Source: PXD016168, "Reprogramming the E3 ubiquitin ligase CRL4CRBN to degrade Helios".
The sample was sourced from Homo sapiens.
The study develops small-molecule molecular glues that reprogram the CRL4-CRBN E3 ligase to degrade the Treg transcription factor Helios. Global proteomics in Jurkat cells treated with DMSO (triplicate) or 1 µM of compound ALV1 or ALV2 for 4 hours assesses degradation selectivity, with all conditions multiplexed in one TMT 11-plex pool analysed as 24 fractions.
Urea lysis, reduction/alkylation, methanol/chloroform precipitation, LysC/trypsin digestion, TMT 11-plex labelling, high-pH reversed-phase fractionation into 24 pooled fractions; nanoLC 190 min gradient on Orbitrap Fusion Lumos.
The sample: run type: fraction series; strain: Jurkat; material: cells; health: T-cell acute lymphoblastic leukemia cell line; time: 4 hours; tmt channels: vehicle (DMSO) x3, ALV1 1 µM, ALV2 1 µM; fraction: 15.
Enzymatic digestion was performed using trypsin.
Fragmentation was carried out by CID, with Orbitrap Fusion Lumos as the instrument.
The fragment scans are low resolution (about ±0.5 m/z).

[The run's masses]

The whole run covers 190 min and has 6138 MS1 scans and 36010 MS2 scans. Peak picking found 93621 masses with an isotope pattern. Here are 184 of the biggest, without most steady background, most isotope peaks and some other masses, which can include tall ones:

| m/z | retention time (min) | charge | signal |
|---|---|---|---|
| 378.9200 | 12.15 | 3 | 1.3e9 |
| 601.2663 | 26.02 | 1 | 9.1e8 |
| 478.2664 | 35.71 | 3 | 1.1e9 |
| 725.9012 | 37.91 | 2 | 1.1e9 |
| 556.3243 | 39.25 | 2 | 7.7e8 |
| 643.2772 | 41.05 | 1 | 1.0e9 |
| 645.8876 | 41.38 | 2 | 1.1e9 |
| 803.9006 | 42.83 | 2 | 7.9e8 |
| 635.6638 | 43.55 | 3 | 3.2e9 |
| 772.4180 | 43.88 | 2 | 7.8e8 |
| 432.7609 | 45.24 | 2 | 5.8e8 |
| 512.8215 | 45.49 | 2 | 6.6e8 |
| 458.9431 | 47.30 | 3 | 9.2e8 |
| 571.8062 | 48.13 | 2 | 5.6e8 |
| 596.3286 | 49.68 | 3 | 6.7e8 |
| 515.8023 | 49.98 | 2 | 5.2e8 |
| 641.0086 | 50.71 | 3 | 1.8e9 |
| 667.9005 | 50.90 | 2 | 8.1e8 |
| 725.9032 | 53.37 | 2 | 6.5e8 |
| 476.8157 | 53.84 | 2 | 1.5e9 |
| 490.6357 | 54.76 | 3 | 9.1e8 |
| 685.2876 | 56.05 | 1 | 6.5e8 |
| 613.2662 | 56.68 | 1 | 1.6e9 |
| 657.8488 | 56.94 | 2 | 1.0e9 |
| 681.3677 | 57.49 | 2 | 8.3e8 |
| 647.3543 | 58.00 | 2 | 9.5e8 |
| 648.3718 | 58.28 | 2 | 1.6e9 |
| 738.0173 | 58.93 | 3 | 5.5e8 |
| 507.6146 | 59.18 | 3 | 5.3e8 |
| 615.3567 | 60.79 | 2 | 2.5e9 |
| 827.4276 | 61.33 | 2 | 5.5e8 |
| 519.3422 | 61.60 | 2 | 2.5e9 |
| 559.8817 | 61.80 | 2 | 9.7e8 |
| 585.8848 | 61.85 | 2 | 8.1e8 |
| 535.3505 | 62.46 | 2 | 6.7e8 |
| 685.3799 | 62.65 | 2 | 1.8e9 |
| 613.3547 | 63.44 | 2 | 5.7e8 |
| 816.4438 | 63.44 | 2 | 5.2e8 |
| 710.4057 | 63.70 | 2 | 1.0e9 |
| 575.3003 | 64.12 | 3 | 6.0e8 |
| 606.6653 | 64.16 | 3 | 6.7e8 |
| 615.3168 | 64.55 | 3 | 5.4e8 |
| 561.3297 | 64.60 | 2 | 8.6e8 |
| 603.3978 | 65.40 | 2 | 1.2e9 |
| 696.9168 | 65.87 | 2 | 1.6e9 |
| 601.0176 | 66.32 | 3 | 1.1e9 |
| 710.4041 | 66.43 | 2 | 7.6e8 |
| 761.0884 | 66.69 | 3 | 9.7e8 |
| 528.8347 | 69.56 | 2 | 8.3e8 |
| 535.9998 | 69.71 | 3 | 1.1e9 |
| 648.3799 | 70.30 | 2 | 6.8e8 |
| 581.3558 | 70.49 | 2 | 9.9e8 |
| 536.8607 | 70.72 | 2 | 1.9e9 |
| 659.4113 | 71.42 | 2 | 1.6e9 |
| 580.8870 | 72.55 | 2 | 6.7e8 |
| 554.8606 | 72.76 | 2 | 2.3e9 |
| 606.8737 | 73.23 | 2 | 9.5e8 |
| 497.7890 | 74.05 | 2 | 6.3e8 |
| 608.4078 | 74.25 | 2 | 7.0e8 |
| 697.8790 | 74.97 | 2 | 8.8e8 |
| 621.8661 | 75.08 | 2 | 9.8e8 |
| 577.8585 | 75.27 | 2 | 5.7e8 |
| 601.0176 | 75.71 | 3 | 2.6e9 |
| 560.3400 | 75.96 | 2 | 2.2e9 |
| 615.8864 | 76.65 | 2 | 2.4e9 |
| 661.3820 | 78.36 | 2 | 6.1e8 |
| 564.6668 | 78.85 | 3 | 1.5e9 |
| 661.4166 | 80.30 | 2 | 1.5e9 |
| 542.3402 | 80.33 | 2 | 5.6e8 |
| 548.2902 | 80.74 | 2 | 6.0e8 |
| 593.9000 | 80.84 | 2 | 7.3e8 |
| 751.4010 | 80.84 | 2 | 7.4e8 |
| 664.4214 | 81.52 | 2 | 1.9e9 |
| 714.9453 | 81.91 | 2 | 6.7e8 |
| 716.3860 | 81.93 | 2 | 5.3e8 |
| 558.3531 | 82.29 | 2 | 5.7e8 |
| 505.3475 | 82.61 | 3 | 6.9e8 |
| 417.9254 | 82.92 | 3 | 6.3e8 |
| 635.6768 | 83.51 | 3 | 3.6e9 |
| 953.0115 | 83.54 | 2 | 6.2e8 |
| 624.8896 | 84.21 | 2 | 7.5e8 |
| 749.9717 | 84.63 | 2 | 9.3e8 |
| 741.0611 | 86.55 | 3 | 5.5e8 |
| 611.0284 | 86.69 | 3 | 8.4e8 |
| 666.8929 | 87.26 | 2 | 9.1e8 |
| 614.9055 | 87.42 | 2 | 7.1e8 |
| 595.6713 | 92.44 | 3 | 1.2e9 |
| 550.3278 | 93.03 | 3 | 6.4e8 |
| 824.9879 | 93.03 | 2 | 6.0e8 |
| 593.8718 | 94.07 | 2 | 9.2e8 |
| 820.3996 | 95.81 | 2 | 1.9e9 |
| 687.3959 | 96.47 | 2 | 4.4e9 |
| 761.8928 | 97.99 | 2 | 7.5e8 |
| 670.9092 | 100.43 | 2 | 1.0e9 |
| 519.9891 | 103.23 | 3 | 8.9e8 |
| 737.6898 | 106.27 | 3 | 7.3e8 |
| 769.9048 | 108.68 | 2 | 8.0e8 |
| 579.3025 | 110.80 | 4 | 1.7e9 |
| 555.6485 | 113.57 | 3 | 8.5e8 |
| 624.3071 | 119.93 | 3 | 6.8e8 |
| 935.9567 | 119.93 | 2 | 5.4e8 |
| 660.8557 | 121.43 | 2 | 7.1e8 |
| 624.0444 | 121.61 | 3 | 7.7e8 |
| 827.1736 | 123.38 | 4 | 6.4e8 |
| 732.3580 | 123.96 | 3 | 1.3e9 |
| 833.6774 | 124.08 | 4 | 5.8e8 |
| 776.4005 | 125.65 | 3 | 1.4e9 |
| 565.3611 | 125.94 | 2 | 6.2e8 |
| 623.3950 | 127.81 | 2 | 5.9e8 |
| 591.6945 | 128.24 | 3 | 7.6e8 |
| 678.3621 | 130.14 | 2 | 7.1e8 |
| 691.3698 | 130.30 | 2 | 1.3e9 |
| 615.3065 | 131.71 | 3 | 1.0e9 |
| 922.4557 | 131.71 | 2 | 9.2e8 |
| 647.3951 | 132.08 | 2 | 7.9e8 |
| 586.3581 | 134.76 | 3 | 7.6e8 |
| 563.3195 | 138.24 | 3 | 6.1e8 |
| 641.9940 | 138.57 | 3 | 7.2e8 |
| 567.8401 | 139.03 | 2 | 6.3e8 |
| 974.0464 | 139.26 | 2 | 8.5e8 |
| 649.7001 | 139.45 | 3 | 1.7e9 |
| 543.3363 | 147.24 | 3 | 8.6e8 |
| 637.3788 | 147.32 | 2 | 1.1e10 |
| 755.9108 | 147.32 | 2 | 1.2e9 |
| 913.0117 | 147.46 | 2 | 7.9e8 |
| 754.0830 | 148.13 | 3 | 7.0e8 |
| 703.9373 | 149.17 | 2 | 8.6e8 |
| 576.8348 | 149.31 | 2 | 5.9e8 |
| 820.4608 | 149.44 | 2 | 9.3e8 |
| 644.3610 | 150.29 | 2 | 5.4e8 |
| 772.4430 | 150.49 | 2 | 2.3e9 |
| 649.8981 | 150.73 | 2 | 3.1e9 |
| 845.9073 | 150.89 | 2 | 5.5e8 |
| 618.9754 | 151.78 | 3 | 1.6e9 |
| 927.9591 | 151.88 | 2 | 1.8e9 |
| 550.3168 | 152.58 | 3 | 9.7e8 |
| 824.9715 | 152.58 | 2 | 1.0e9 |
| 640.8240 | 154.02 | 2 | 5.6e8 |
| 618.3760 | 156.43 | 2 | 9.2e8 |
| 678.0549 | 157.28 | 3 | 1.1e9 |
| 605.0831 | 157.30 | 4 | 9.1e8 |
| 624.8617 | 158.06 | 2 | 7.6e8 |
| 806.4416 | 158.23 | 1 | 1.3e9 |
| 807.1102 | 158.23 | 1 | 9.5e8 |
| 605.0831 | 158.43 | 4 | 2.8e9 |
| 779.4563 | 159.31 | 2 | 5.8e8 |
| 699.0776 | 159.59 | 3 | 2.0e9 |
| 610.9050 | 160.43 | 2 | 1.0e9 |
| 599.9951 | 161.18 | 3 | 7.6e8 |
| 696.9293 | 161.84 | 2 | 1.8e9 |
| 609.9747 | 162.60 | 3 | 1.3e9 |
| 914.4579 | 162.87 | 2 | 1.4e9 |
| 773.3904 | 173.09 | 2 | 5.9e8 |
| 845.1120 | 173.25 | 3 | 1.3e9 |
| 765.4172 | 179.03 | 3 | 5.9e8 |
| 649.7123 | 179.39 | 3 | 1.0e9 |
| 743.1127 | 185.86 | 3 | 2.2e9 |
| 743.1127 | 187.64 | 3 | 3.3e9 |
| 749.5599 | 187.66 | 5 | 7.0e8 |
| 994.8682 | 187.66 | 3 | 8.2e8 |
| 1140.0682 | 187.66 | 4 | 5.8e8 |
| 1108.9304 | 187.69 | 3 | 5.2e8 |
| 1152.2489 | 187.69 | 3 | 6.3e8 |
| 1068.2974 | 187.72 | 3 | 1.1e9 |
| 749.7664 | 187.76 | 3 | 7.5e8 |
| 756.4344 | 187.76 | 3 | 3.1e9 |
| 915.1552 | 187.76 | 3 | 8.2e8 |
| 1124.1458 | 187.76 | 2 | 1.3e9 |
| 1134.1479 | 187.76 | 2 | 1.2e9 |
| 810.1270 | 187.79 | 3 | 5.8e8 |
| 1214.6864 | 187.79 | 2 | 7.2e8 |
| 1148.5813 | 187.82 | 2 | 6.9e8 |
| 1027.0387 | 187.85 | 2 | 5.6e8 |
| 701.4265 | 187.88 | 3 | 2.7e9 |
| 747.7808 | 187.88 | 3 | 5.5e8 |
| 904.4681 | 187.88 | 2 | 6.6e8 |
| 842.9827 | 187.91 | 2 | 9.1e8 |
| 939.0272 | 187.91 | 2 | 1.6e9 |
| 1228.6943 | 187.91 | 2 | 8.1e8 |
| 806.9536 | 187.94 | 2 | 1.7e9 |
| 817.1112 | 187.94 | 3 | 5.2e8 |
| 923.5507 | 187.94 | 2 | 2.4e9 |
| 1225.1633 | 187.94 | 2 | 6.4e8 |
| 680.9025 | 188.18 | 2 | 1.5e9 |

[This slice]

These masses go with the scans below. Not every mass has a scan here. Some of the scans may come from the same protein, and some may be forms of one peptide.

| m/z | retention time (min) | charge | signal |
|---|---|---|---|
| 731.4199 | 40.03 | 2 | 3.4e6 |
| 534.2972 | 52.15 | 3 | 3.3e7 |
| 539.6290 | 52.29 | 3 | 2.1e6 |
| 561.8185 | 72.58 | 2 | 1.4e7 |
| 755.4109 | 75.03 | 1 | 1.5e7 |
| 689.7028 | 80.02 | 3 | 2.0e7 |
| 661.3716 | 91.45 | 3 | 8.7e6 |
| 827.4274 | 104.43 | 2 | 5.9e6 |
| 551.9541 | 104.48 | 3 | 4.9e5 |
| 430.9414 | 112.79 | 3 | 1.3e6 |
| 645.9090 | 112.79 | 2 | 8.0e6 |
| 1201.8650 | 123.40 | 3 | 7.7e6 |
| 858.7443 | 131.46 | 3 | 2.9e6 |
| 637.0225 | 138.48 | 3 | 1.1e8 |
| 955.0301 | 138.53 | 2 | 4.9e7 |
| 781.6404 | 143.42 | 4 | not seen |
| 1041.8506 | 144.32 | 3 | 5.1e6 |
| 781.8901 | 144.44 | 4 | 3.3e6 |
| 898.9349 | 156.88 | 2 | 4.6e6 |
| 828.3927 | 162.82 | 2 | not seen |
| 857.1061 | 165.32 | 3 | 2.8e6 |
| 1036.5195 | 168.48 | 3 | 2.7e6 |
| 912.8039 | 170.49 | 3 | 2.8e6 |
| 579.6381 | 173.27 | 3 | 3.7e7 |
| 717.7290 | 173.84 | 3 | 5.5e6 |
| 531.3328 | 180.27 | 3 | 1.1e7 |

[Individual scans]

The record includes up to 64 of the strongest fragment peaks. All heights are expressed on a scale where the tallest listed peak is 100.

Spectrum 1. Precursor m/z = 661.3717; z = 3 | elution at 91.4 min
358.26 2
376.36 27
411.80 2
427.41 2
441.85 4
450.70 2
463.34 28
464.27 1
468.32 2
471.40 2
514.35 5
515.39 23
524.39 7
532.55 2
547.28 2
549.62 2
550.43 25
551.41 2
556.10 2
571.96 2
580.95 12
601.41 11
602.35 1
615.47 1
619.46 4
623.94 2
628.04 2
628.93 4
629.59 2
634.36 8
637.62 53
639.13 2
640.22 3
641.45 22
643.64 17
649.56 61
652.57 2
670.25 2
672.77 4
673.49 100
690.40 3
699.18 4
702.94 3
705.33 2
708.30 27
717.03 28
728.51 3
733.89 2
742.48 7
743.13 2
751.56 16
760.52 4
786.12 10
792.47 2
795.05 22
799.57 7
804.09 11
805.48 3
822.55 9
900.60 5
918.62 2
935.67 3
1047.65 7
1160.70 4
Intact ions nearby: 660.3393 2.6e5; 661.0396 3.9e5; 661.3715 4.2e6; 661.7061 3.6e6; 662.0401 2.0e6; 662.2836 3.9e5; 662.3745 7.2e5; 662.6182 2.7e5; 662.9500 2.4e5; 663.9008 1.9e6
ID: (tmt)-QLGISATM(ox)LNASSSK(tmt) [high]
Peak assignments:
376.36: y(1)
441.85: b(7)-H2O²⁺
463.34: y(2)
464.27: y(2)+i
471.40: b(2)
515.39: b(8)-H2O²⁺
524.39: b(8)²⁺
550.43: y(3)
551.41: y(3)+i
580.95: b(9)²⁺
628.04: y(10)²⁺
628.93: b(10)-H2O²⁺
637.62: y(4) or b(10)²⁺
641.45: b(4)
673.49: b(11)²⁺
690.40: y(5)-H2O
717.03: b(12)²⁺
728.51: b(5)
751.56: b(13)-H2O²⁺
760.52: b(13)²⁺
795.05: b(14)-H2O²⁺
799.57: b(6)
804.09: b(14)²⁺ or y(14)-H2O²⁺
805.48: y(6)-NH3
822.55: y(6)
900.60: b(7)
935.67: y(7)
1047.65: b(8)
1160.70: b(9)

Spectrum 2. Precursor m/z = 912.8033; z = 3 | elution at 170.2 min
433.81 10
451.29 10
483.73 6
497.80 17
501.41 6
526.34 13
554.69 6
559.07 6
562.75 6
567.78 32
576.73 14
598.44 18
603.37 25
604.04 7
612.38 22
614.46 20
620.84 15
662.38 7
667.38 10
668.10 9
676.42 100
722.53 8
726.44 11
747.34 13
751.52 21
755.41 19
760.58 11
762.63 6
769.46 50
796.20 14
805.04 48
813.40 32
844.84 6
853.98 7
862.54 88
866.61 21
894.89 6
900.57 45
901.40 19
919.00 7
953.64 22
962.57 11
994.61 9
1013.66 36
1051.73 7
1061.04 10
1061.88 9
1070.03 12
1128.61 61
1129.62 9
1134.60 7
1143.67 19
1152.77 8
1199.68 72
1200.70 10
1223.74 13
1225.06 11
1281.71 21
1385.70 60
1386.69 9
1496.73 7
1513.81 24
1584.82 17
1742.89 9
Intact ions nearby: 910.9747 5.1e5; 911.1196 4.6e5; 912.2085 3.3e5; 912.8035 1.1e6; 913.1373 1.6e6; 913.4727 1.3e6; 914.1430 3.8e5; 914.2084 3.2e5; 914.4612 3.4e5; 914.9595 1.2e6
ID: (tmt)-AVTLHDQGTAQWADLSSQFYLR [high]
Peak assignments:
433.81: b(6)²⁺
451.29: y(3)
497.80: b(7)²⁺
501.41: b(3)
526.34: b(8)²⁺
576.73: b(9)²⁺
598.44: y(4)
612.38: b(10)²⁺
614.46: b(4)
667.38: b(11)-H2O²⁺
676.42: b(11)²⁺
726.44: y(5)
751.52: b(5)
760.58: b(12)-H2O²⁺
769.46: b(12)²⁺
796.20: b(13)-H2O²⁺
805.04: b(13)²⁺
813.40: y(6)
862.54: b(14)²⁺
866.61: b(6)
900.57: y(7)
901.40: y(7)+i
919.00: b(15)²⁺
953.64: b(16)-H2O²⁺
962.57: b(16)²⁺
994.61: b(7)
1013.66: y(8)
1051.73: b(8)
1061.04: b(18)-H2O²⁺
1070.03: b(18)²⁺
1128.61: y(9)
1129.62: y(9)+i
1143.67: b(19)²⁺
1152.77: b(9)
1199.68: y(10)
1200.70: y(10)+i
1223.74: b(10)
1225.06: b(20)²⁺
1281.71: b(21)²⁺
1385.70: y(11)
1386.69: y(11)+i
1496.73: y(12)-NH3
1513.81: y(12)
1584.82: y(13)
1742.89: y(15)

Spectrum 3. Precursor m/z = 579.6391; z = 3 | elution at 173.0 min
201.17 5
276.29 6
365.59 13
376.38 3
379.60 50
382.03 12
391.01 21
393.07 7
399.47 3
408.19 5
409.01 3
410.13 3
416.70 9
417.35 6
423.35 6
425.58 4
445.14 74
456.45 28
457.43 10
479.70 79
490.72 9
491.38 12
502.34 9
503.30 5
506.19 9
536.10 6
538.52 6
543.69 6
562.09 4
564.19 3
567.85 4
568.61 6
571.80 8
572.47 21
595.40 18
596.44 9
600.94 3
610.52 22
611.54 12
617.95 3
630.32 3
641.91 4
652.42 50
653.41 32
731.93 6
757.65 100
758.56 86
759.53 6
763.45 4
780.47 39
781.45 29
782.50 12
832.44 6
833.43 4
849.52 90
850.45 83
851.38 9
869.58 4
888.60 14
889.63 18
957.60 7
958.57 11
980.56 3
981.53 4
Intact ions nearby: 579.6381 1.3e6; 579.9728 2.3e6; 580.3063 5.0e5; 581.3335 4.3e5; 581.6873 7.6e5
ID: none found

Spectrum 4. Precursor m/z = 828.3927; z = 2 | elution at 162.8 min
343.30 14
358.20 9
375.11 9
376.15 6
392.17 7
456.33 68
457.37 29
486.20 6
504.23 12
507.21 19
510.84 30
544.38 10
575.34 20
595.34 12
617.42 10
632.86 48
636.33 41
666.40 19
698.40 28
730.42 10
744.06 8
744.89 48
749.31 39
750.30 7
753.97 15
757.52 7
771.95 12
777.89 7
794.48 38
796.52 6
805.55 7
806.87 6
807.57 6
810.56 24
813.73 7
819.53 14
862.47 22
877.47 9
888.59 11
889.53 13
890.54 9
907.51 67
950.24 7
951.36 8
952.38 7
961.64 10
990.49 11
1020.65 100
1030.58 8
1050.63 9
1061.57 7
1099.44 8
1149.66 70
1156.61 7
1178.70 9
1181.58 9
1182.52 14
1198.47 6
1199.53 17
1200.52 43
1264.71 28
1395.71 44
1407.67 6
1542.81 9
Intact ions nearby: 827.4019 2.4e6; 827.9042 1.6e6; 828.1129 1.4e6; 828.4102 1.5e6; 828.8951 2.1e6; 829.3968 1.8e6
ID: (tmt)-SDYAQLLEDMQN [high]
Peak assignments:
375.11: y(3)-NH3
392.17: y(3)
507.21: y(4)
595.34: b(3)
636.33: y(5)
666.40: b(4)
749.31: y(6)
750.30: y(6)+i
794.48: b(5)
819.53: p-H2O²⁺
862.47: y(7)
889.53: b(6)-H2O
907.51: b(6)
990.49: y(8)
1020.65: b(7)
1061.57: y(9)
1149.66: b(8)
1264.71: b(9)
1395.71: b(10)

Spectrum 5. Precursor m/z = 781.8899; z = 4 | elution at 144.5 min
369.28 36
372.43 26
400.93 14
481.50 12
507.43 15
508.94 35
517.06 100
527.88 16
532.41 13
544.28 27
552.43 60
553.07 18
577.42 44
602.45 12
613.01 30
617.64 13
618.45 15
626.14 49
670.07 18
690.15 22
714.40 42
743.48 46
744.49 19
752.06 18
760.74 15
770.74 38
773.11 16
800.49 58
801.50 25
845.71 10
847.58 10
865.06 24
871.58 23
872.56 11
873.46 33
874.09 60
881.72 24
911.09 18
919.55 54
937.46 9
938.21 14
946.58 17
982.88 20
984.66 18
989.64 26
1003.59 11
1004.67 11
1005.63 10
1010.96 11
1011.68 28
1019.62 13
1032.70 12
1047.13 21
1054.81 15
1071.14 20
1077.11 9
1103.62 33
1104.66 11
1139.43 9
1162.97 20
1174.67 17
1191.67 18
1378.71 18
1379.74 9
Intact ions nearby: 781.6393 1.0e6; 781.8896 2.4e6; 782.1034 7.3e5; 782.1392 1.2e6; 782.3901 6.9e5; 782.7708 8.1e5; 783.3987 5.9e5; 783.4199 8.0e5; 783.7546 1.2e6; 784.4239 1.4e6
ID: (tmt)-M(ox)LQTQNAAFQPNQYQMLAGPGGYPPR as its M+1 isotope [medium]
Peak assignments:
369.28: y(3)
372.43: y(7)²⁺
400.93: y(8)²⁺
517.06: b(7)²⁺
532.41: y(4)
552.43: b(8)²⁺
618.45: b(3)
626.14: b(9)²⁺
743.48: y(7)
744.49: y(7)+i
800.49: y(8)
801.50: y(8)+i
847.58: b(5)
871.58: y(9)
872.56: y(9)+i
873.46: y(16)²⁺
937.46: y(17)²⁺
984.66: y(10)
1010.96: y(18)²⁺
1032.70: b(7)
1103.62: b(8)
1104.66: b(8)+i
1139.43: y(21)²⁺
1162.97: b(18)²⁺

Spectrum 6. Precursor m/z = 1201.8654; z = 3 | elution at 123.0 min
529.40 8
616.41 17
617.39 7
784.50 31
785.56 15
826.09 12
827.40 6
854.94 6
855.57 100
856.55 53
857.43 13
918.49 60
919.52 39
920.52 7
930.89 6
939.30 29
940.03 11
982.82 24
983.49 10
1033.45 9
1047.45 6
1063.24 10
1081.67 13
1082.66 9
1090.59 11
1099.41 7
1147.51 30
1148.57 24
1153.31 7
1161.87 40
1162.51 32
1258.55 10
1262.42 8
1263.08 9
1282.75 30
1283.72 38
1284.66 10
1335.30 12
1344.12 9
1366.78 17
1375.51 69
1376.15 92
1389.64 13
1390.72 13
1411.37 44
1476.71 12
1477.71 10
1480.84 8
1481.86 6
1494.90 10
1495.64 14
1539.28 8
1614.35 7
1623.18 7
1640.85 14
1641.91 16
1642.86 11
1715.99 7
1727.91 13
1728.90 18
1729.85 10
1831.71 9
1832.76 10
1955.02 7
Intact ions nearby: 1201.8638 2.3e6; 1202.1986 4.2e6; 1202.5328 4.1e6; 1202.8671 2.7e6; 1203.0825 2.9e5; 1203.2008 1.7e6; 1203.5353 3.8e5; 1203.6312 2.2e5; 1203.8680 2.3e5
ID: (tmt)-LWSPAAPENSPTC(cam)SPESSSGGQGGDPSDEEWR [high]
Peak assignments:
529.40: b(2)
616.41: b(3)
617.39: b(3)+i
784.50: b(5)
785.56: b(5)+i
826.09: y(16)²⁺
855.57: b(6)
856.55: b(6)+i
918.49: y(7)
919.52: y(7)+i
939.30: y(18)²⁺
982.82: y(19)²⁺
1033.45: y(8)
1081.67: b(8)
1082.66: b(8)+i
1090.59: y(9)
1147.51: y(10)
1148.57: y(10)+i
1161.87: y(22)²⁺
1258.55: y(11)-NH3
1262.42: y(24)²⁺
1282.75: b(10)
1375.51: y(26)²⁺
1389.64: y(13)
1390.72: y(13)+i
1476.71: y(14)
1477.71: y(14)+i
1480.84: b(12)
1481.86: b(12)+i
1494.90: y(29)²⁺
1640.85: b(13)
1641.91: b(13)+i
1727.91: b(14)
1728.90: b(14)+i

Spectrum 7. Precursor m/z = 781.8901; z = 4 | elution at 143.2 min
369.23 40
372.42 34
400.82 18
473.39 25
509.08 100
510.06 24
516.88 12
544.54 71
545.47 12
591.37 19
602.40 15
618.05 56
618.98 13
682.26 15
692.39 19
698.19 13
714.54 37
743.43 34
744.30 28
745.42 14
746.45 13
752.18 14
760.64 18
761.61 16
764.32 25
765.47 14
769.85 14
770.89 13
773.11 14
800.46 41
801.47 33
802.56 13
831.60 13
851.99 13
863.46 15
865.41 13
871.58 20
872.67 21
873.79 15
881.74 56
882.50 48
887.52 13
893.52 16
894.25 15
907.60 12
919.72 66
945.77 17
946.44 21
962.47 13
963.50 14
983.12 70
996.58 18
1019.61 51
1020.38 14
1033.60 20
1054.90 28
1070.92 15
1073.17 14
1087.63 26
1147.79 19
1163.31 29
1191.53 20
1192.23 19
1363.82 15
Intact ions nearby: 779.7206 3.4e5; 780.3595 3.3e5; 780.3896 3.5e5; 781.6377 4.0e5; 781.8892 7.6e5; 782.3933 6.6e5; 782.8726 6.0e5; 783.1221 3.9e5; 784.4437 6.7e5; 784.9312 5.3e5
ID: (tmt)-MLQTQNAAFQPNQYQM(ox)LAGPGGYPPR as its M+1 isotope [low]; or (tmt)-MLQTQNAAFQ(deam)PNQYQM(ox)LAGPGGYPPR [very low]; or (tmt)-MLQTQNAAFQPN(deam)QYQM(ox)LAGPGGYPPR [very low]; or (tmt)-MLQTQN(deam)AAFQPNQYQM(ox)LAGPGGYPPR [very low]
Peak assignments, assuming the first:
369.23: y(3)
372.42: y(7)²⁺
400.82: y(8)²⁺
544.54: b(8)²⁺
602.40: b(3)
618.05: b(9)²⁺
743.43: y(7)
800.46: y(8)
831.60: b(5)
871.58: y(9)
881.74: y(16)²⁺
945.77: y(17)²⁺
1087.63: b(8)

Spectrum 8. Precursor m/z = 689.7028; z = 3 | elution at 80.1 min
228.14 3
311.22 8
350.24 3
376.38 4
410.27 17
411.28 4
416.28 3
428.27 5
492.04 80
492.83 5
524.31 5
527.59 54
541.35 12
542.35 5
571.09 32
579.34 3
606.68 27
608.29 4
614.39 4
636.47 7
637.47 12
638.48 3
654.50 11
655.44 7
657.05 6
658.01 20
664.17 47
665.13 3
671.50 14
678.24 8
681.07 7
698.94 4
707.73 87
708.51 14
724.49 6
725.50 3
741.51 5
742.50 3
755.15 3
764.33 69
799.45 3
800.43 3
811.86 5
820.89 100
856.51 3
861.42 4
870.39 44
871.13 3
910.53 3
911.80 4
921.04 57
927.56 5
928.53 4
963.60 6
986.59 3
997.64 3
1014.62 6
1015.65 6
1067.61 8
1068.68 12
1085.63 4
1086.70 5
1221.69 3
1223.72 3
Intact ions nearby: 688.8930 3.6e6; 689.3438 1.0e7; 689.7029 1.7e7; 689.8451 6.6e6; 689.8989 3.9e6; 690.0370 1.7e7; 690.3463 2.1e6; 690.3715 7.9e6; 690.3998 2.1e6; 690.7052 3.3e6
ID: NLTVILSDASAPGEGEHK(tmt) [high]
Peak assignments:
228.14: b(2)
311.22: b(3)-H2O
376.38: y(1)
410.27: b(4)-H2O
428.27: b(4)
492.04: y(7)²⁺
527.59: y(8)²⁺
541.35: b(5)
542.35: b(5)+i
571.09: y(9)²⁺
606.68: y(10)²⁺
636.47: b(6)-H2O
637.47: b(6)-NH3
638.48: b(6)-NH3+i
654.50: b(6)
664.17: y(11)²⁺
707.73: y(12)²⁺
724.49: b(7)-NH3
725.50: b(7)-NH3+i
741.51: b(7)
742.50: b(7)+i
764.33: y(13)²⁺
820.89: y(14)²⁺
856.51: b(8)
870.39: y(15)²⁺
927.56: b(9)
1014.62: b(10)
1067.61: b(11)-H2O
1068.68: b(11)-NH3
1085.63: b(11)
1221.69: b(13)-H2O

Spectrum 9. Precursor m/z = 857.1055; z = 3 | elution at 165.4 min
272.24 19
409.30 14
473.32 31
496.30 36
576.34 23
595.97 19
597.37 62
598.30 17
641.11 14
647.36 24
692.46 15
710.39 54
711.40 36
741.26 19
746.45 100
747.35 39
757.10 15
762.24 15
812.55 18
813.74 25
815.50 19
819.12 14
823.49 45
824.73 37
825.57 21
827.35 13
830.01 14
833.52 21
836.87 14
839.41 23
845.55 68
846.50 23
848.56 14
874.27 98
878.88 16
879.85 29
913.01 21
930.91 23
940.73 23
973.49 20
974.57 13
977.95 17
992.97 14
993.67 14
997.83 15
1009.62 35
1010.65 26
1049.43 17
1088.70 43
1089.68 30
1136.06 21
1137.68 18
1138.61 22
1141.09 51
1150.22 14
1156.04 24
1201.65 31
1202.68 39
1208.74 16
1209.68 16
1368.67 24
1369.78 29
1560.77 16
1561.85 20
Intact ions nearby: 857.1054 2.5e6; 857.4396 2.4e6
ID: (tmt)-SSGDAVVQDIC(cam)AQWLLTSHPR [high]
Peak assignments:
272.24: y(2)
409.30: y(3)
496.30: y(4)
576.34: b(4)
595.97: y(10)-H2O²⁺
597.37: y(5)
598.30: y(5)+i
647.36: b(5)
692.46: y(6)-H2O
710.39: y(6)
746.45: b(6)
747.35: b(6)+i
823.49: y(7)
845.55: b(7)
846.50: b(7)+i
874.27: b(14)²⁺
930.91: b(15)²⁺
973.49: b(8)
974.57: b(8)+i
997.83: y(17)²⁺
1009.62: y(8)
1010.65: y(8)+i
1088.70: b(9)
1089.68: b(9)+i
1137.68: y(9)
1201.65: b(10)
1208.74: y(10)
1368.67: y(11)
1560.77: b(13)

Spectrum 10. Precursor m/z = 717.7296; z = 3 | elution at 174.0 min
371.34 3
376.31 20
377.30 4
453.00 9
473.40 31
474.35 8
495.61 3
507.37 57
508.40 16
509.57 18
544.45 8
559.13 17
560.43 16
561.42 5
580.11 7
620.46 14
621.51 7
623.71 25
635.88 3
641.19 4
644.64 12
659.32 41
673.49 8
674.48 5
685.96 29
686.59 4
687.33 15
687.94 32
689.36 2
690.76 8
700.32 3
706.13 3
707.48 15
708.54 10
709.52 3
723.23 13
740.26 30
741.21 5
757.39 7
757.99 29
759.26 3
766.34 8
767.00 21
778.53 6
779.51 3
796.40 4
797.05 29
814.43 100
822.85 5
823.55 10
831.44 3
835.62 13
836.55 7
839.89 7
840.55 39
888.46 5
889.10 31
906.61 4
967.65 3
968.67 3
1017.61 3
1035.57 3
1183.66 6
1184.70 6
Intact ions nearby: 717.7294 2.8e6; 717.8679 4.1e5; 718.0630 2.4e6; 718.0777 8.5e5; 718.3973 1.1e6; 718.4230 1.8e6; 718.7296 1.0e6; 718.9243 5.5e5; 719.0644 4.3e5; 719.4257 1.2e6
ID: (tmt)-TIC(cam)HYIVEAGASLMK(tmt) [high]
Peak assignments:
371.34: b(4)²⁺
376.31: y(1)
377.30: y(1)+i
453.00: b(5)²⁺
507.37: y(2)
508.40: y(2)+i
509.57: b(6)²⁺ or y(8)-H2O²⁺
559.13: b(7)²⁺ or y(9)-H2O²⁺
620.46: y(3)
621.51: y(3)+i
623.71: b(8)²⁺
659.32: b(9)²⁺
687.33: b(10)²⁺
706.13: y(11)²⁺
707.48: y(4)
723.23: b(11)²⁺
757.39: b(12)-H2O²⁺
778.53: y(5)
779.51: y(5)+i
835.62: y(6)
836.55: y(6)+i
906.61: y(7)
1017.61: b(6)
1035.57: y(8)

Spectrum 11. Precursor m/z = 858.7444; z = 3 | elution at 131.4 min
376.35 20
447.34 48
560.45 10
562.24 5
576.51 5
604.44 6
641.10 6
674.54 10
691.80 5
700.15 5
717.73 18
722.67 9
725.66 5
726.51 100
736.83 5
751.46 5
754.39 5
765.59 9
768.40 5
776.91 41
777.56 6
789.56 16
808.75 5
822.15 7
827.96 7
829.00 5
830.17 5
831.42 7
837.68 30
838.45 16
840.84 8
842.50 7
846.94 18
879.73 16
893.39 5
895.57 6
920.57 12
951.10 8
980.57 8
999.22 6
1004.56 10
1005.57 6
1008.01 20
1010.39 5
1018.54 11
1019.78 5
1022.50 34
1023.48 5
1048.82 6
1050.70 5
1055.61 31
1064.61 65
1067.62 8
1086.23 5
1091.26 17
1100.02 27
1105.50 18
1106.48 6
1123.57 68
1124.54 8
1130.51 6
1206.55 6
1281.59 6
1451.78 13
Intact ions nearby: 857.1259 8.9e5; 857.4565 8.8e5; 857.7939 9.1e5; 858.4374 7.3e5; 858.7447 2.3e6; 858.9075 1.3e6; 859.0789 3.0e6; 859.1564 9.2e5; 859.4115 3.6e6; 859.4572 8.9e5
ID: ERFDSNC(cam)ITPGTEFMDNLAK(tmt) [fairly high]
Peak assignments:
376.35: y(1)
447.34: y(2)
560.45: y(3)
674.54: y(4)
726.51: y(11)²⁺
754.39: b(13)²⁺
776.91: y(12)²⁺
789.56: y(5)
827.96: b(14)²⁺
893.39: b(15)²⁺
920.57: y(6)
951.10: b(16)²⁺
1004.56: b(8)-H2O
1005.57: b(8)-H2O+i
1008.01: b(17)²⁺
1022.50: b(8)
1023.48: b(8)+i
1055.61: b(18)-H2O²⁺
1064.61: b(18)²⁺
1067.62: y(7)
1091.26: b(19)-H2O²⁺
1100.02: b(19)²⁺
1105.50: b(9)-H2O
1123.57: b(9)
1124.54: b(9)+i
1451.78: y(11)

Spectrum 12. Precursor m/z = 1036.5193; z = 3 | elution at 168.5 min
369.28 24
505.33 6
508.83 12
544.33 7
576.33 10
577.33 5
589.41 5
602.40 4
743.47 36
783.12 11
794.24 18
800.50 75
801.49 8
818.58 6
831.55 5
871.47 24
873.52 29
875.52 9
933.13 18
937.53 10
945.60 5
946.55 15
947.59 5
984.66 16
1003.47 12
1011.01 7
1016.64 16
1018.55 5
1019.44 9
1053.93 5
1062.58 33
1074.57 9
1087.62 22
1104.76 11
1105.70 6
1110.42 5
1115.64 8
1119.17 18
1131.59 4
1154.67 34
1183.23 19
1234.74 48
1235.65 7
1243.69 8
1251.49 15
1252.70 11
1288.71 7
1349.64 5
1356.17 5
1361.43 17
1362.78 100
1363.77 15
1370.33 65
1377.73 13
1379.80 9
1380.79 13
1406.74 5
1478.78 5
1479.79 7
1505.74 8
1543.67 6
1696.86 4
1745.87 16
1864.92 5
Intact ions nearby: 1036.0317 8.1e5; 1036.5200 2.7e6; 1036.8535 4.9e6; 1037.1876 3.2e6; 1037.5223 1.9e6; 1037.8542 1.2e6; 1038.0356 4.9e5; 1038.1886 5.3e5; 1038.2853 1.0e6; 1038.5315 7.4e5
ID: (tmt)-MLQTQNAAFQPNQYQMLAGPGGYPPR [high]
Peak assignments:
369.28: y(3)
508.83: b(7)²⁺
544.33: b(8)²⁺
589.41: y(5)
602.40: b(3)
743.47: y(7)
800.50: y(8)
801.49: y(8)+i
831.55: b(5)
871.47: y(9)
873.52: y(16)²⁺
933.13: b(14)²⁺
937.53: y(17)²⁺
945.60: b(6)
984.66: y(10)
1011.01: y(18)²⁺
1016.64: b(7)
1062.58: b(16)²⁺
1087.62: b(8)
1115.64: y(11)
1119.17: b(17)²⁺
1154.67: b(18)²⁺
1183.23: b(19)²⁺
1234.74: b(9)
1235.65: b(9)+i
1243.69: y(12)
1251.49: b(21)-H2O²⁺
1288.71: b(22)²⁺
1361.43: b(23)-H2O²⁺
1362.78: b(10)
1363.77: b(10)+i
1370.33: b(23)²⁺
1406.74: y(13)
1745.87: y(16)
1864.92: b(14)

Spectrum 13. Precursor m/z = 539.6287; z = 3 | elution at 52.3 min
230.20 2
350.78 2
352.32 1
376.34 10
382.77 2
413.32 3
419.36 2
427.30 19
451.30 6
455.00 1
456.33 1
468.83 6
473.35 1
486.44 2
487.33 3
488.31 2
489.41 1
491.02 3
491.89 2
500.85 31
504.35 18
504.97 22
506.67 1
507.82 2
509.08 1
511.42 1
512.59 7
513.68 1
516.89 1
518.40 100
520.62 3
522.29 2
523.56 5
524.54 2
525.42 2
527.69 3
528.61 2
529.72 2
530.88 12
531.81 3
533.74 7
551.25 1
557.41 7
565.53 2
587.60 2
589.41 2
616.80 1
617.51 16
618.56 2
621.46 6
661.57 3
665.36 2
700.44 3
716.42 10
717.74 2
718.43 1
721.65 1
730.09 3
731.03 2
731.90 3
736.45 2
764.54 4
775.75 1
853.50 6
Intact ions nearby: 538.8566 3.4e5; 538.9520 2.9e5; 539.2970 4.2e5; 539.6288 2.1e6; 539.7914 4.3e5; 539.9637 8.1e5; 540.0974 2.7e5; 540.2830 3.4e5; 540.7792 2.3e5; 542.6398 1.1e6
ID: (tmt)-EEVEHM(ox)IQK(tmt) [high]
Peak assignments:
376.34: y(1)
382.77: y(4)²⁺
427.30: b(5)²⁺
451.30: y(5)²⁺
487.33: y(2)-NH3
500.85: b(6)²⁺
504.35: y(2)
557.41: b(7)²⁺
565.53: y(7)²⁺
617.51: y(3)
618.56: y(3)+i
716.42: b(4)
764.54: y(4)
853.50: b(5)

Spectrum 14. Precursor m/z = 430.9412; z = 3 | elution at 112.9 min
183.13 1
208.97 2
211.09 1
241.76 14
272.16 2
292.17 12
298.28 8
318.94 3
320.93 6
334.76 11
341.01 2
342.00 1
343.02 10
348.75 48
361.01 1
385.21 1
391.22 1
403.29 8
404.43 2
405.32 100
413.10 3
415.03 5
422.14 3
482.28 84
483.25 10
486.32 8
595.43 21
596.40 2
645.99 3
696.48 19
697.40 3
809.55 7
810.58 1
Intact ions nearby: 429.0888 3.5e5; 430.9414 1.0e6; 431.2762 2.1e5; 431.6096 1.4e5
ID: (tmt)-GAQPLLPLPR [high]
Peak assignments:
241.76: y(4)²⁺
272.16: y(2)
292.17: b(4)²⁺
298.28: y(5)²⁺
348.75: b(5)²⁺
403.29: y(7)²⁺
405.32: b(6)²⁺
482.28: y(4)
483.25: y(4)+i
486.32: b(3)
595.43: y(5)
596.40: y(5)+i
696.48: b(5)
697.40: b(5)+i
809.55: b(6)
810.58: b(6)+i

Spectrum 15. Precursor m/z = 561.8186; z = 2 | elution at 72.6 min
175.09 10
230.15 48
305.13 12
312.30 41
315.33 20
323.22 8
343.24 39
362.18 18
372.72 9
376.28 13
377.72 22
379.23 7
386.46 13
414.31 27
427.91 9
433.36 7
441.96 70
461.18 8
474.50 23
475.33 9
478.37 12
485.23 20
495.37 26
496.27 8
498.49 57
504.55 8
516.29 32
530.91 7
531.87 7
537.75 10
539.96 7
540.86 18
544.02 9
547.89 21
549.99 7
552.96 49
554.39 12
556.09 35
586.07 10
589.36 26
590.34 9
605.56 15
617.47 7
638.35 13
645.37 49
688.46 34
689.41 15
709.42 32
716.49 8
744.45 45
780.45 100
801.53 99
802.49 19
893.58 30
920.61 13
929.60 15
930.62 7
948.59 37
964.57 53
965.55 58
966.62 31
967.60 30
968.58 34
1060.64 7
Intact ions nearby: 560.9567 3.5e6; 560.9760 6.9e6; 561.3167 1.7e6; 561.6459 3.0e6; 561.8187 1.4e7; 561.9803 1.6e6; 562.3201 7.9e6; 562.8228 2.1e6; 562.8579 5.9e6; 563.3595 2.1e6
ID: (tmt)-LAAC(cam)VGFR [high]
Peak assignments:
175.09: y(1)
305.13: y(2)-NH3
315.33: a(1)
343.24: b(1)
362.18: y(3)-NH3
379.23: y(3)
386.46: a(2)
414.31: b(2)
478.37: y(4)
485.23: b(3)
552.96: p-H2O²⁺
617.47: a(4)
638.35: y(5)
645.37: b(4)
709.42: y(6)
716.49: a(5)
744.45: b(5)
780.45: y(7)
801.53: b(6)
802.49: b(6)+i
920.61: a(7)
948.59: b(7)

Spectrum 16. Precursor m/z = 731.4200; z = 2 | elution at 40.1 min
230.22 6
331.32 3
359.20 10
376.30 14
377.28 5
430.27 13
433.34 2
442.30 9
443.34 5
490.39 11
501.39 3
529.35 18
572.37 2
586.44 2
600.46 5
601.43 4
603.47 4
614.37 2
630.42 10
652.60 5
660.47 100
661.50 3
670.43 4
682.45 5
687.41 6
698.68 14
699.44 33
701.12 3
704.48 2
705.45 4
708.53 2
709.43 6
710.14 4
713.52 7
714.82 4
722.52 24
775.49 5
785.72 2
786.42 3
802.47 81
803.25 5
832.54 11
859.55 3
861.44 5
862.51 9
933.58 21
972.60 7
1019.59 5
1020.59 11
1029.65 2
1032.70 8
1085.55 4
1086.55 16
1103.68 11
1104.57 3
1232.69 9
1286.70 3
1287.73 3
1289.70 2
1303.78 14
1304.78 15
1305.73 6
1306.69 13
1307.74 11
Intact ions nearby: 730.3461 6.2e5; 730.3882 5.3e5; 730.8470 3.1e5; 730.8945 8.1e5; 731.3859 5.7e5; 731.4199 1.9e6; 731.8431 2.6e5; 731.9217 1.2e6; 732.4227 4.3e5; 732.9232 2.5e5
ID: (tmt)-EAVTGN(deam)GIGGK(tmt) [high]
Peak assignments:
331.32: a(1)
359.20: b(1)
376.30: y(1)
377.28: y(1)+i
430.27: b(2)
433.34: y(2)
490.39: y(3)
501.39: a(3)
529.35: b(3)
586.44: y(4)-NH3
603.47: y(4)
630.42: b(4)
660.47: y(5)
661.50: y(5)+i
687.41: b(5)
722.52: p-H2O²⁺
775.49: y(6)
802.47: b(6)
832.54: y(7)
859.55: b(7)
933.58: y(8)
972.60: b(8)
1029.65: b(9)
1032.70: y(9)
1086.55: b(10)
1103.68: y(10)
1104.57: y(10)+i

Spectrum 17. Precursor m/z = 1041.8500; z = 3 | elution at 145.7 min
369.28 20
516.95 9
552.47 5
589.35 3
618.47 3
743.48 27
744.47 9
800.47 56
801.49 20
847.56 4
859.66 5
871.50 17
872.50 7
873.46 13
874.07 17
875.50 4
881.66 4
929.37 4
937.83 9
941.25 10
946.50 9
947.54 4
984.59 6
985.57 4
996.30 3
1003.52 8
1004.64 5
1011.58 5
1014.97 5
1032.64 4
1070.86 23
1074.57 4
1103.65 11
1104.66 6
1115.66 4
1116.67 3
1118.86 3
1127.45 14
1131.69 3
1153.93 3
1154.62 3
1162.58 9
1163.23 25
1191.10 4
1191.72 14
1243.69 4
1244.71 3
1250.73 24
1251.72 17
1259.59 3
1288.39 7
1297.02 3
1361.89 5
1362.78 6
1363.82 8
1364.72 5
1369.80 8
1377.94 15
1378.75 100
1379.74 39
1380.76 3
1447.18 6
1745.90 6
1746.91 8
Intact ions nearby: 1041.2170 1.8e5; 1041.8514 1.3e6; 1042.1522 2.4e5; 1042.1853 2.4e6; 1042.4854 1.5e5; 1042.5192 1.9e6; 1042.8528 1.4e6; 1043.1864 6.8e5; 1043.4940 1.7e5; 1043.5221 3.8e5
Relative to scan 12, the neutral mass is about 15.99 Da heavier. Recurring here: scan 12's y(8), y(9), y(10), y(11), y(12), y(16), y(16)²⁺ and y(17)²⁺. Shifted by that mass, divided by the ion's charge: scan 12's b(3) to 618.47, b(5) to 847.56, b(7) to 1032.64, b(7)²⁺ to 516.95, b(8) to 1103.65.
ID: (tmt)-M(ox)LQTQNAAFQPNQYQMLAGPGGYPPR [high]
Peak assignments:
369.28: y(3)
516.95: b(7)²⁺
589.35: y(5)
618.47: b(3)
743.48: y(7)
744.47: y(7)+i
800.47: y(8)
801.49: y(8)+i
847.56: b(5)
859.66: b(13)²⁺
871.50: y(9)
872.50: y(9)+i
873.46: y(16)²⁺
937.83: y(17)²⁺
941.25: b(14)²⁺
984.59: y(10)
985.57: y(10)+i
1032.64: b(7)
1070.86: b(16)²⁺
1103.65: b(8)
1104.66: b(8)+i
1115.66: y(11)
1116.67: y(11)+i
1127.45: b(17)²⁺
1162.58: b(18)²⁺
1191.10: b(19)²⁺
1243.69: y(12)
1250.73: b(9)
1251.72: b(9)+i
1378.75: b(10)
1379.74: b(10)+i
1745.90: y(16)

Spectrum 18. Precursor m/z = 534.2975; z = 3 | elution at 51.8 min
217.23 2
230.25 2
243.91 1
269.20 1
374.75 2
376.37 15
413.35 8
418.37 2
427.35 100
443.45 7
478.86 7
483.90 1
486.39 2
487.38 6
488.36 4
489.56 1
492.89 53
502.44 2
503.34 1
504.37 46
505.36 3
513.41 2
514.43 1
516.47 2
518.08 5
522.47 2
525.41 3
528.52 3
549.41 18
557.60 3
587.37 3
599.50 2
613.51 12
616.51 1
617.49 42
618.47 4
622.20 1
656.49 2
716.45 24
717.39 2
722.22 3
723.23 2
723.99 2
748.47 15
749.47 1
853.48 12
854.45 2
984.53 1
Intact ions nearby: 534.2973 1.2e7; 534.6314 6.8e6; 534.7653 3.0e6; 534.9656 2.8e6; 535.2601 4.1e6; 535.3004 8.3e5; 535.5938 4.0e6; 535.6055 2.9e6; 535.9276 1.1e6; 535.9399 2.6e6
Compared with scan 13, the neutral mass is about 15.99 Da lighter. The peaks in common include scan 13's b(4), b(5), b(5)²⁺, y(1), y(2) and y(3). Shifted by that mass, divided by the ion's charge: scan 13's b(6)²⁺ to 492.89, b(7)²⁺ to 549.41, y(4) to 748.47, y(5)²⁺ to 443.45, y(7)²⁺ to 557.60.
ID: (tmt)-EEVEHMIQK(tmt) [high]
Peak assignments:
376.37: y(1)
418.37: b(5)-H2O²⁺
427.35: b(5)²⁺
443.45: y(5)²⁺
486.39: y(2)-H2O
487.38: y(2)-NH3
488.36: b(2)
492.89: b(6)²⁺
504.37: y(2)
505.36: y(2)+i
528.52: p-H2O³⁺
549.41: b(7)²⁺
557.60: y(7)²⁺
587.37: b(3)
613.51: b(8)²⁺
617.49: y(3)
618.47: y(3)+i
716.45: b(4)
717.39: b(4)+i
748.47: y(4)
749.47: y(4)+i
853.48: b(5)
854.45: b(5)+i
984.53: b(6)

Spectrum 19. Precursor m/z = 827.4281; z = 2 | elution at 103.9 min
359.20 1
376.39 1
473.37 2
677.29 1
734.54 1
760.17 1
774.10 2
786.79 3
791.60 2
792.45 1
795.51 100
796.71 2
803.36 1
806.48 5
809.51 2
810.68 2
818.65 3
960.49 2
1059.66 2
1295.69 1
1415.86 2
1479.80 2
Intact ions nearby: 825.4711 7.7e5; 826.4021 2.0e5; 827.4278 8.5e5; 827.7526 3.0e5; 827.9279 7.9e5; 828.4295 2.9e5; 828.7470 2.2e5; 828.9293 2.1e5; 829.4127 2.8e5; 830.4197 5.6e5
ID: (tmt)-EFNNLLVM(ox)GTDR [fairly high]
Peak assignments:
677.29: y(6)-NH3
818.65: p-H2O²⁺
960.49: b(6)
1059.66: b(7)
1479.80: b(11)

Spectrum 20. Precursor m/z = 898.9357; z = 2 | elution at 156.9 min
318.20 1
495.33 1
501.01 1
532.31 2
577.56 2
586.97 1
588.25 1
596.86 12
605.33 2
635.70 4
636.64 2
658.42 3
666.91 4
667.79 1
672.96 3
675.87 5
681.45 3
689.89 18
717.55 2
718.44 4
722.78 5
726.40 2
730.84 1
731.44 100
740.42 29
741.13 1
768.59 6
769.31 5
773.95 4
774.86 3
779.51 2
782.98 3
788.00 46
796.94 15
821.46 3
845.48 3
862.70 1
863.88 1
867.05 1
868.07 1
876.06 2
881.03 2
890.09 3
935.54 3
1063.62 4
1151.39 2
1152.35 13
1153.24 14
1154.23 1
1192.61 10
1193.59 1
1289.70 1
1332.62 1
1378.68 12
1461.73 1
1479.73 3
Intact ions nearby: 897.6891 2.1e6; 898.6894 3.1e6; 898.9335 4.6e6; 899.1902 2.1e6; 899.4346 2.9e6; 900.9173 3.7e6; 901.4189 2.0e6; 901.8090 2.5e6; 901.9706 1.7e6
ID: (tmt)-HQYYNQEWTLW [high]
Peak assignments:
318.20: y(2)
495.33: b(2)
532.31: b(6)²⁺
596.86: b(7)²⁺
605.33: y(4)
658.42: b(3)
689.89: b(8)²⁺
731.44: b(9)-H2O²⁺
740.42: b(9)²⁺
788.00: b(10)-H2O²⁺
796.94: b(10)²⁺
821.46: b(4)
845.48: y(6)-NH3
890.09: p-H2O²⁺
935.54: b(5)
1063.62: b(6)
1192.61: b(7)
1193.59: b(7)+i
1378.68: b(8)
1461.73: b(9)-H2O
1479.73: b(9)

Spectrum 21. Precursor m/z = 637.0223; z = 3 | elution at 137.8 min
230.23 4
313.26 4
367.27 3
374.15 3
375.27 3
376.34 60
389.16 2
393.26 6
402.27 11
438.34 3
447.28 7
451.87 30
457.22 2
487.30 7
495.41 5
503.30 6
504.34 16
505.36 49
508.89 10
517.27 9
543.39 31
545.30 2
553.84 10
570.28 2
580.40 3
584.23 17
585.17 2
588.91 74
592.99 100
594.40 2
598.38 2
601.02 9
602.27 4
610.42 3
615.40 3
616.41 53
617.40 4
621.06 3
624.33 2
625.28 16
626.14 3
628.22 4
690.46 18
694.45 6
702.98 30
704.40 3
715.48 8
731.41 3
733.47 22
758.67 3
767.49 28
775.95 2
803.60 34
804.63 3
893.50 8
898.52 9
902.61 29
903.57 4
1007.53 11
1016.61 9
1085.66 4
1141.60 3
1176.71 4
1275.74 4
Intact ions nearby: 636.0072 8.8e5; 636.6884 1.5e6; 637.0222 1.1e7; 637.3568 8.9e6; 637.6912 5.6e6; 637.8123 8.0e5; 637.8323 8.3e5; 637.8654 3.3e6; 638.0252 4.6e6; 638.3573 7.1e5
ID: (tmt)-YPSIIVNC(cam)VEEK(tmt) [high]
Peak assignments:
367.27: y(4)²⁺
376.34: y(1)
393.26: b(1)
402.27: b(5)²⁺
447.28: y(5)²⁺
451.87: b(6)²⁺
487.30: y(2)-H2O
504.34: y(6)²⁺
505.36: y(2)
508.89: b(7)²⁺
553.84: y(7)²⁺
588.91: b(8)²⁺
610.42: y(8)²⁺
616.41: y(3)-H2O
690.46: b(4)
702.98: b(10)²⁺
715.48: y(4)-H2O
733.47: y(4)
767.49: b(11)²⁺
803.60: b(5)
804.63: b(5)+i
893.50: y(5)
902.61: b(6)
903.57: b(6)+i
1007.53: y(6)
1016.61: b(7)
1176.71: b(8)
1275.74: b(9)

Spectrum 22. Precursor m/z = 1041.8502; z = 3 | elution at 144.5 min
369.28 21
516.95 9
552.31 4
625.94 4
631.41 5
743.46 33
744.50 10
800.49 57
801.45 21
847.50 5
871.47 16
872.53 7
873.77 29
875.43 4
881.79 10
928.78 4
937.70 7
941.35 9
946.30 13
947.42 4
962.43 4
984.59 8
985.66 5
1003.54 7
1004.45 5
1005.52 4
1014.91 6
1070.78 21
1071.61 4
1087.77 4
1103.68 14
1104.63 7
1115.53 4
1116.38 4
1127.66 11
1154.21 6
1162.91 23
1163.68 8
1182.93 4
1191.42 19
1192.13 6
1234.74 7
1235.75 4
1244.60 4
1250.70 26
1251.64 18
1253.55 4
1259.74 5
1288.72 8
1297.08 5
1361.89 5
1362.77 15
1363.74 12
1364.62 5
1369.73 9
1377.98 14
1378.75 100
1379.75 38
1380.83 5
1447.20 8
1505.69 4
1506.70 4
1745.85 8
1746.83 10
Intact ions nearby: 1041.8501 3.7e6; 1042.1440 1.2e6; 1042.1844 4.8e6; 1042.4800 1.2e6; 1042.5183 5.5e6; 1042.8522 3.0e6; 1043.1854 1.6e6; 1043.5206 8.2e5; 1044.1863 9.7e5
Same precursor as scan 17. Recurring here: that scan's y(7), y(8), y(9), y(10), y(11), y(16), y(16)²⁺ and y(17)²⁺.
ID: (tmt)-M(ox)LQTQNAAFQPNQYQMLAGPGGYPPR [fairly high]
Peak assignments:
369.28: y(3)
516.95: b(7)²⁺
743.46: y(7)
744.50: y(7)+i
800.49: y(8)
801.45: y(8)+i
847.50: b(5)
871.47: y(9)
872.53: y(9)+i
873.77: y(16)²⁺
937.70: y(17)²⁺
941.35: b(14)²⁺
984.59: y(10)
985.66: y(10)+i
1070.78: b(16)²⁺
1103.68: b(8)
1104.63: b(8)+i
1115.53: y(11)
1162.91: b(18)²⁺
1191.42: b(19)²⁺
1244.60: y(23)-H2O²⁺
1250.70: b(9)
1251.64: b(9)+i
1253.55: y(23)²⁺
1377.98: b(23)²⁺
1378.75: b(10)
1379.75: b(10)+i
1745.85: y(16)
1746.83: y(16)+i

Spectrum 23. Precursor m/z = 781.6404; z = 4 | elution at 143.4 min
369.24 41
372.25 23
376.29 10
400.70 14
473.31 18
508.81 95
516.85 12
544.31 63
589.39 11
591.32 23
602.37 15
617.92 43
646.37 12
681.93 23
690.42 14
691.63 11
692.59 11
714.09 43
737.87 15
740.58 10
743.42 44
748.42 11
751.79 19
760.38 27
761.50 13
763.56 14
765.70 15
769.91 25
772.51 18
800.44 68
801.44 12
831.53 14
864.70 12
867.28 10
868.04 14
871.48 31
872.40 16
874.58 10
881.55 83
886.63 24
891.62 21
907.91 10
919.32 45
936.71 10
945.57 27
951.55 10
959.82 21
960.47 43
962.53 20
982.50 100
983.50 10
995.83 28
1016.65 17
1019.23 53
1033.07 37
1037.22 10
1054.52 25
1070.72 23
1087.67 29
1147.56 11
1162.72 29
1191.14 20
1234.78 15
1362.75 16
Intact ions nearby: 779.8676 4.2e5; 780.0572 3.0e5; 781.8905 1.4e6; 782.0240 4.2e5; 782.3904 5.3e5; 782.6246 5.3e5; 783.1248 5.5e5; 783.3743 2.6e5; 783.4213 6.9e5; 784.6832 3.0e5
Same neutral mass as scan 22, at another charge. A modification may sit on another residue here, which would move the fragments between the two sites. Shared peaks include that scan's b(16)²⁺, b(18)²⁺, b(19)²⁺, y(3), y(7), y(8) and y(9).
ID: (tmt)-MLQTQNAAFQPNQYQM(ox)LAGPGGYPPR [high]
Peak assignments:
369.24: y(3)
372.25: y(7)²⁺
400.70: y(8)²⁺
508.81: b(7)²⁺
544.31: b(8)²⁺
589.39: y(5)
602.37: b(3)
617.92: b(9)²⁺
646.37: y(6)
743.42: y(7)
800.44: y(8)
801.44: y(8)+i
831.53: b(5)
871.48: y(9)
872.40: y(9)+i
881.55: y(16)²⁺
945.57: b(6) or y(17)²⁺
1016.65: b(7)
1019.23: y(18)²⁺
1054.52: y(19)²⁺
1070.72: b(16)²⁺
1087.67: b(8)
1162.72: b(18)²⁺
1191.14: b(19)²⁺
1234.78: b(9)
1362.75: b(10)

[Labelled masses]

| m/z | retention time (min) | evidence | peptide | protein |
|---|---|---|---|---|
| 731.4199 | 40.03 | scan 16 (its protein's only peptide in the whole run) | (tmt)-EAVTGN(deam)GIGGK(tmt) | CBX4 (rests on one peptide) |
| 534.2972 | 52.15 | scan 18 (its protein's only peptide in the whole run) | (tmt)-EEVEHMIQK(tmt) | ZNF346 (rests on one peptide) |
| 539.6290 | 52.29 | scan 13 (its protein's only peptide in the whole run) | (tmt)-EEVEHM(ox)IQK(tmt) | ZNF346 (rests on one peptide) |
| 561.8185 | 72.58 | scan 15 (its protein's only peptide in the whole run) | (tmt)-LAAC(cam)VGFR | RASGRP2 (rests on one peptide) |
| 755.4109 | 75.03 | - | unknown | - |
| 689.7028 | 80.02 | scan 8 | NLTVILSDASAPGEGEHK(tmt) | XRN2 |
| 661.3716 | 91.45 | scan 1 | (tmt)-QLGISATM(ox)LNASSSK(tmt) | RECQL |
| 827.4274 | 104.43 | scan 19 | (tmt)-EFNNLLVM(ox)GTDR | PPFIA1 |
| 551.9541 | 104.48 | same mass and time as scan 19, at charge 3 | (tmt)-EFNNLLVM(ox)GTDR | PPFIA1 |
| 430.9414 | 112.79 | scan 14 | (tmt)-GAQPLLPLPR | DGKZ |
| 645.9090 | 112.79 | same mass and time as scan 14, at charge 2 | (tmt)-GAQPLLPLPR | DGKZ |
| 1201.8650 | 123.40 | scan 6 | (tmt)-LWSPAAPENSPTC(cam)SPESSSGGQGGDPSDEEWR | MON1B |
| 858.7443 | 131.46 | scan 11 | ERFDSNC(cam)ITPGTEFMDNLAK(tmt) | XRN2 |
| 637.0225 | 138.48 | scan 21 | (tmt)-YPSIIVNC(cam)VEEK(tmt) | XRN2 |
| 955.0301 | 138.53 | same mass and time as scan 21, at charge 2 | (tmt)-YPSIIVNC(cam)VEEK(tmt) | XRN2 |
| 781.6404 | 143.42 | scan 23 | (tmt)-MLQTQNAAFQPNQYQM(ox)LAGPGGYPPR | XRN2 |
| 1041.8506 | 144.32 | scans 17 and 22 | (tmt)-M(ox)LQTQNAAFQPNQYQMLAGPGGYPPR | XRN2 |
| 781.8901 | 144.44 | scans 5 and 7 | (tmt)-M(ox)LQTQNAAFQPNQYQMLAGPGGYPPR as its M+1 isotope (uncertain) | XRN2, if the peptide is right |
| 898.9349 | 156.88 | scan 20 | (tmt)-HQYYNQEWTLW | UBA1 |
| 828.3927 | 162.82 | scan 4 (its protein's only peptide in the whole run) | (tmt)-SDYAQLLEDMQN | ATP6V1A (rests on one peptide) |
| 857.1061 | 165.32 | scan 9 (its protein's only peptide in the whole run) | (tmt)-SSGDAVVQDIC(cam)AQWLLTSHPR | ZFYVE26 (rests on one peptide) |
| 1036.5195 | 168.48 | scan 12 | (tmt)-MLQTQNAAFQPNQYQMLAGPGGYPPR | XRN2 |
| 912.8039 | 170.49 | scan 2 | (tmt)-AVTLHDQGTAQWADLSSQFYLR | UBA1 |
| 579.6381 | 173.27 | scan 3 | unknown | - |
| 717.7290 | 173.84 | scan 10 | (tmt)-TIC(cam)HYIVEAGASLMK(tmt) | DGKZ (or a close relative) |
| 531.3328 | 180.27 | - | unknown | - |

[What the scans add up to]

- Scans 2 and 20: 2 peptides of Ubiquitin-like modifier-activating enzyme 1 (UBA1, P22314). These scans cover residues 98-119 and 945-955 of its 1058 residues.
- Scans 7, 8, 11, 12, 17, 21, 22 and 23: 4 peptides of 5'-3' exoribonuclease 2 (XRN2, Q9H0D6). These scans cover residues 14-25, 153-172, 190-207 and 896-921 of its 950 residues. Scan 5 may belong here too.
- Scans 10 and 14: 2 peptides of Isoform 2 of Diacylglycerol kinase zeta (DGKZ, Q13574-1). These scans cover residues 148-157 and 1061-1075 of its 1117 residues. 1 of the peptides could also come from a close relative.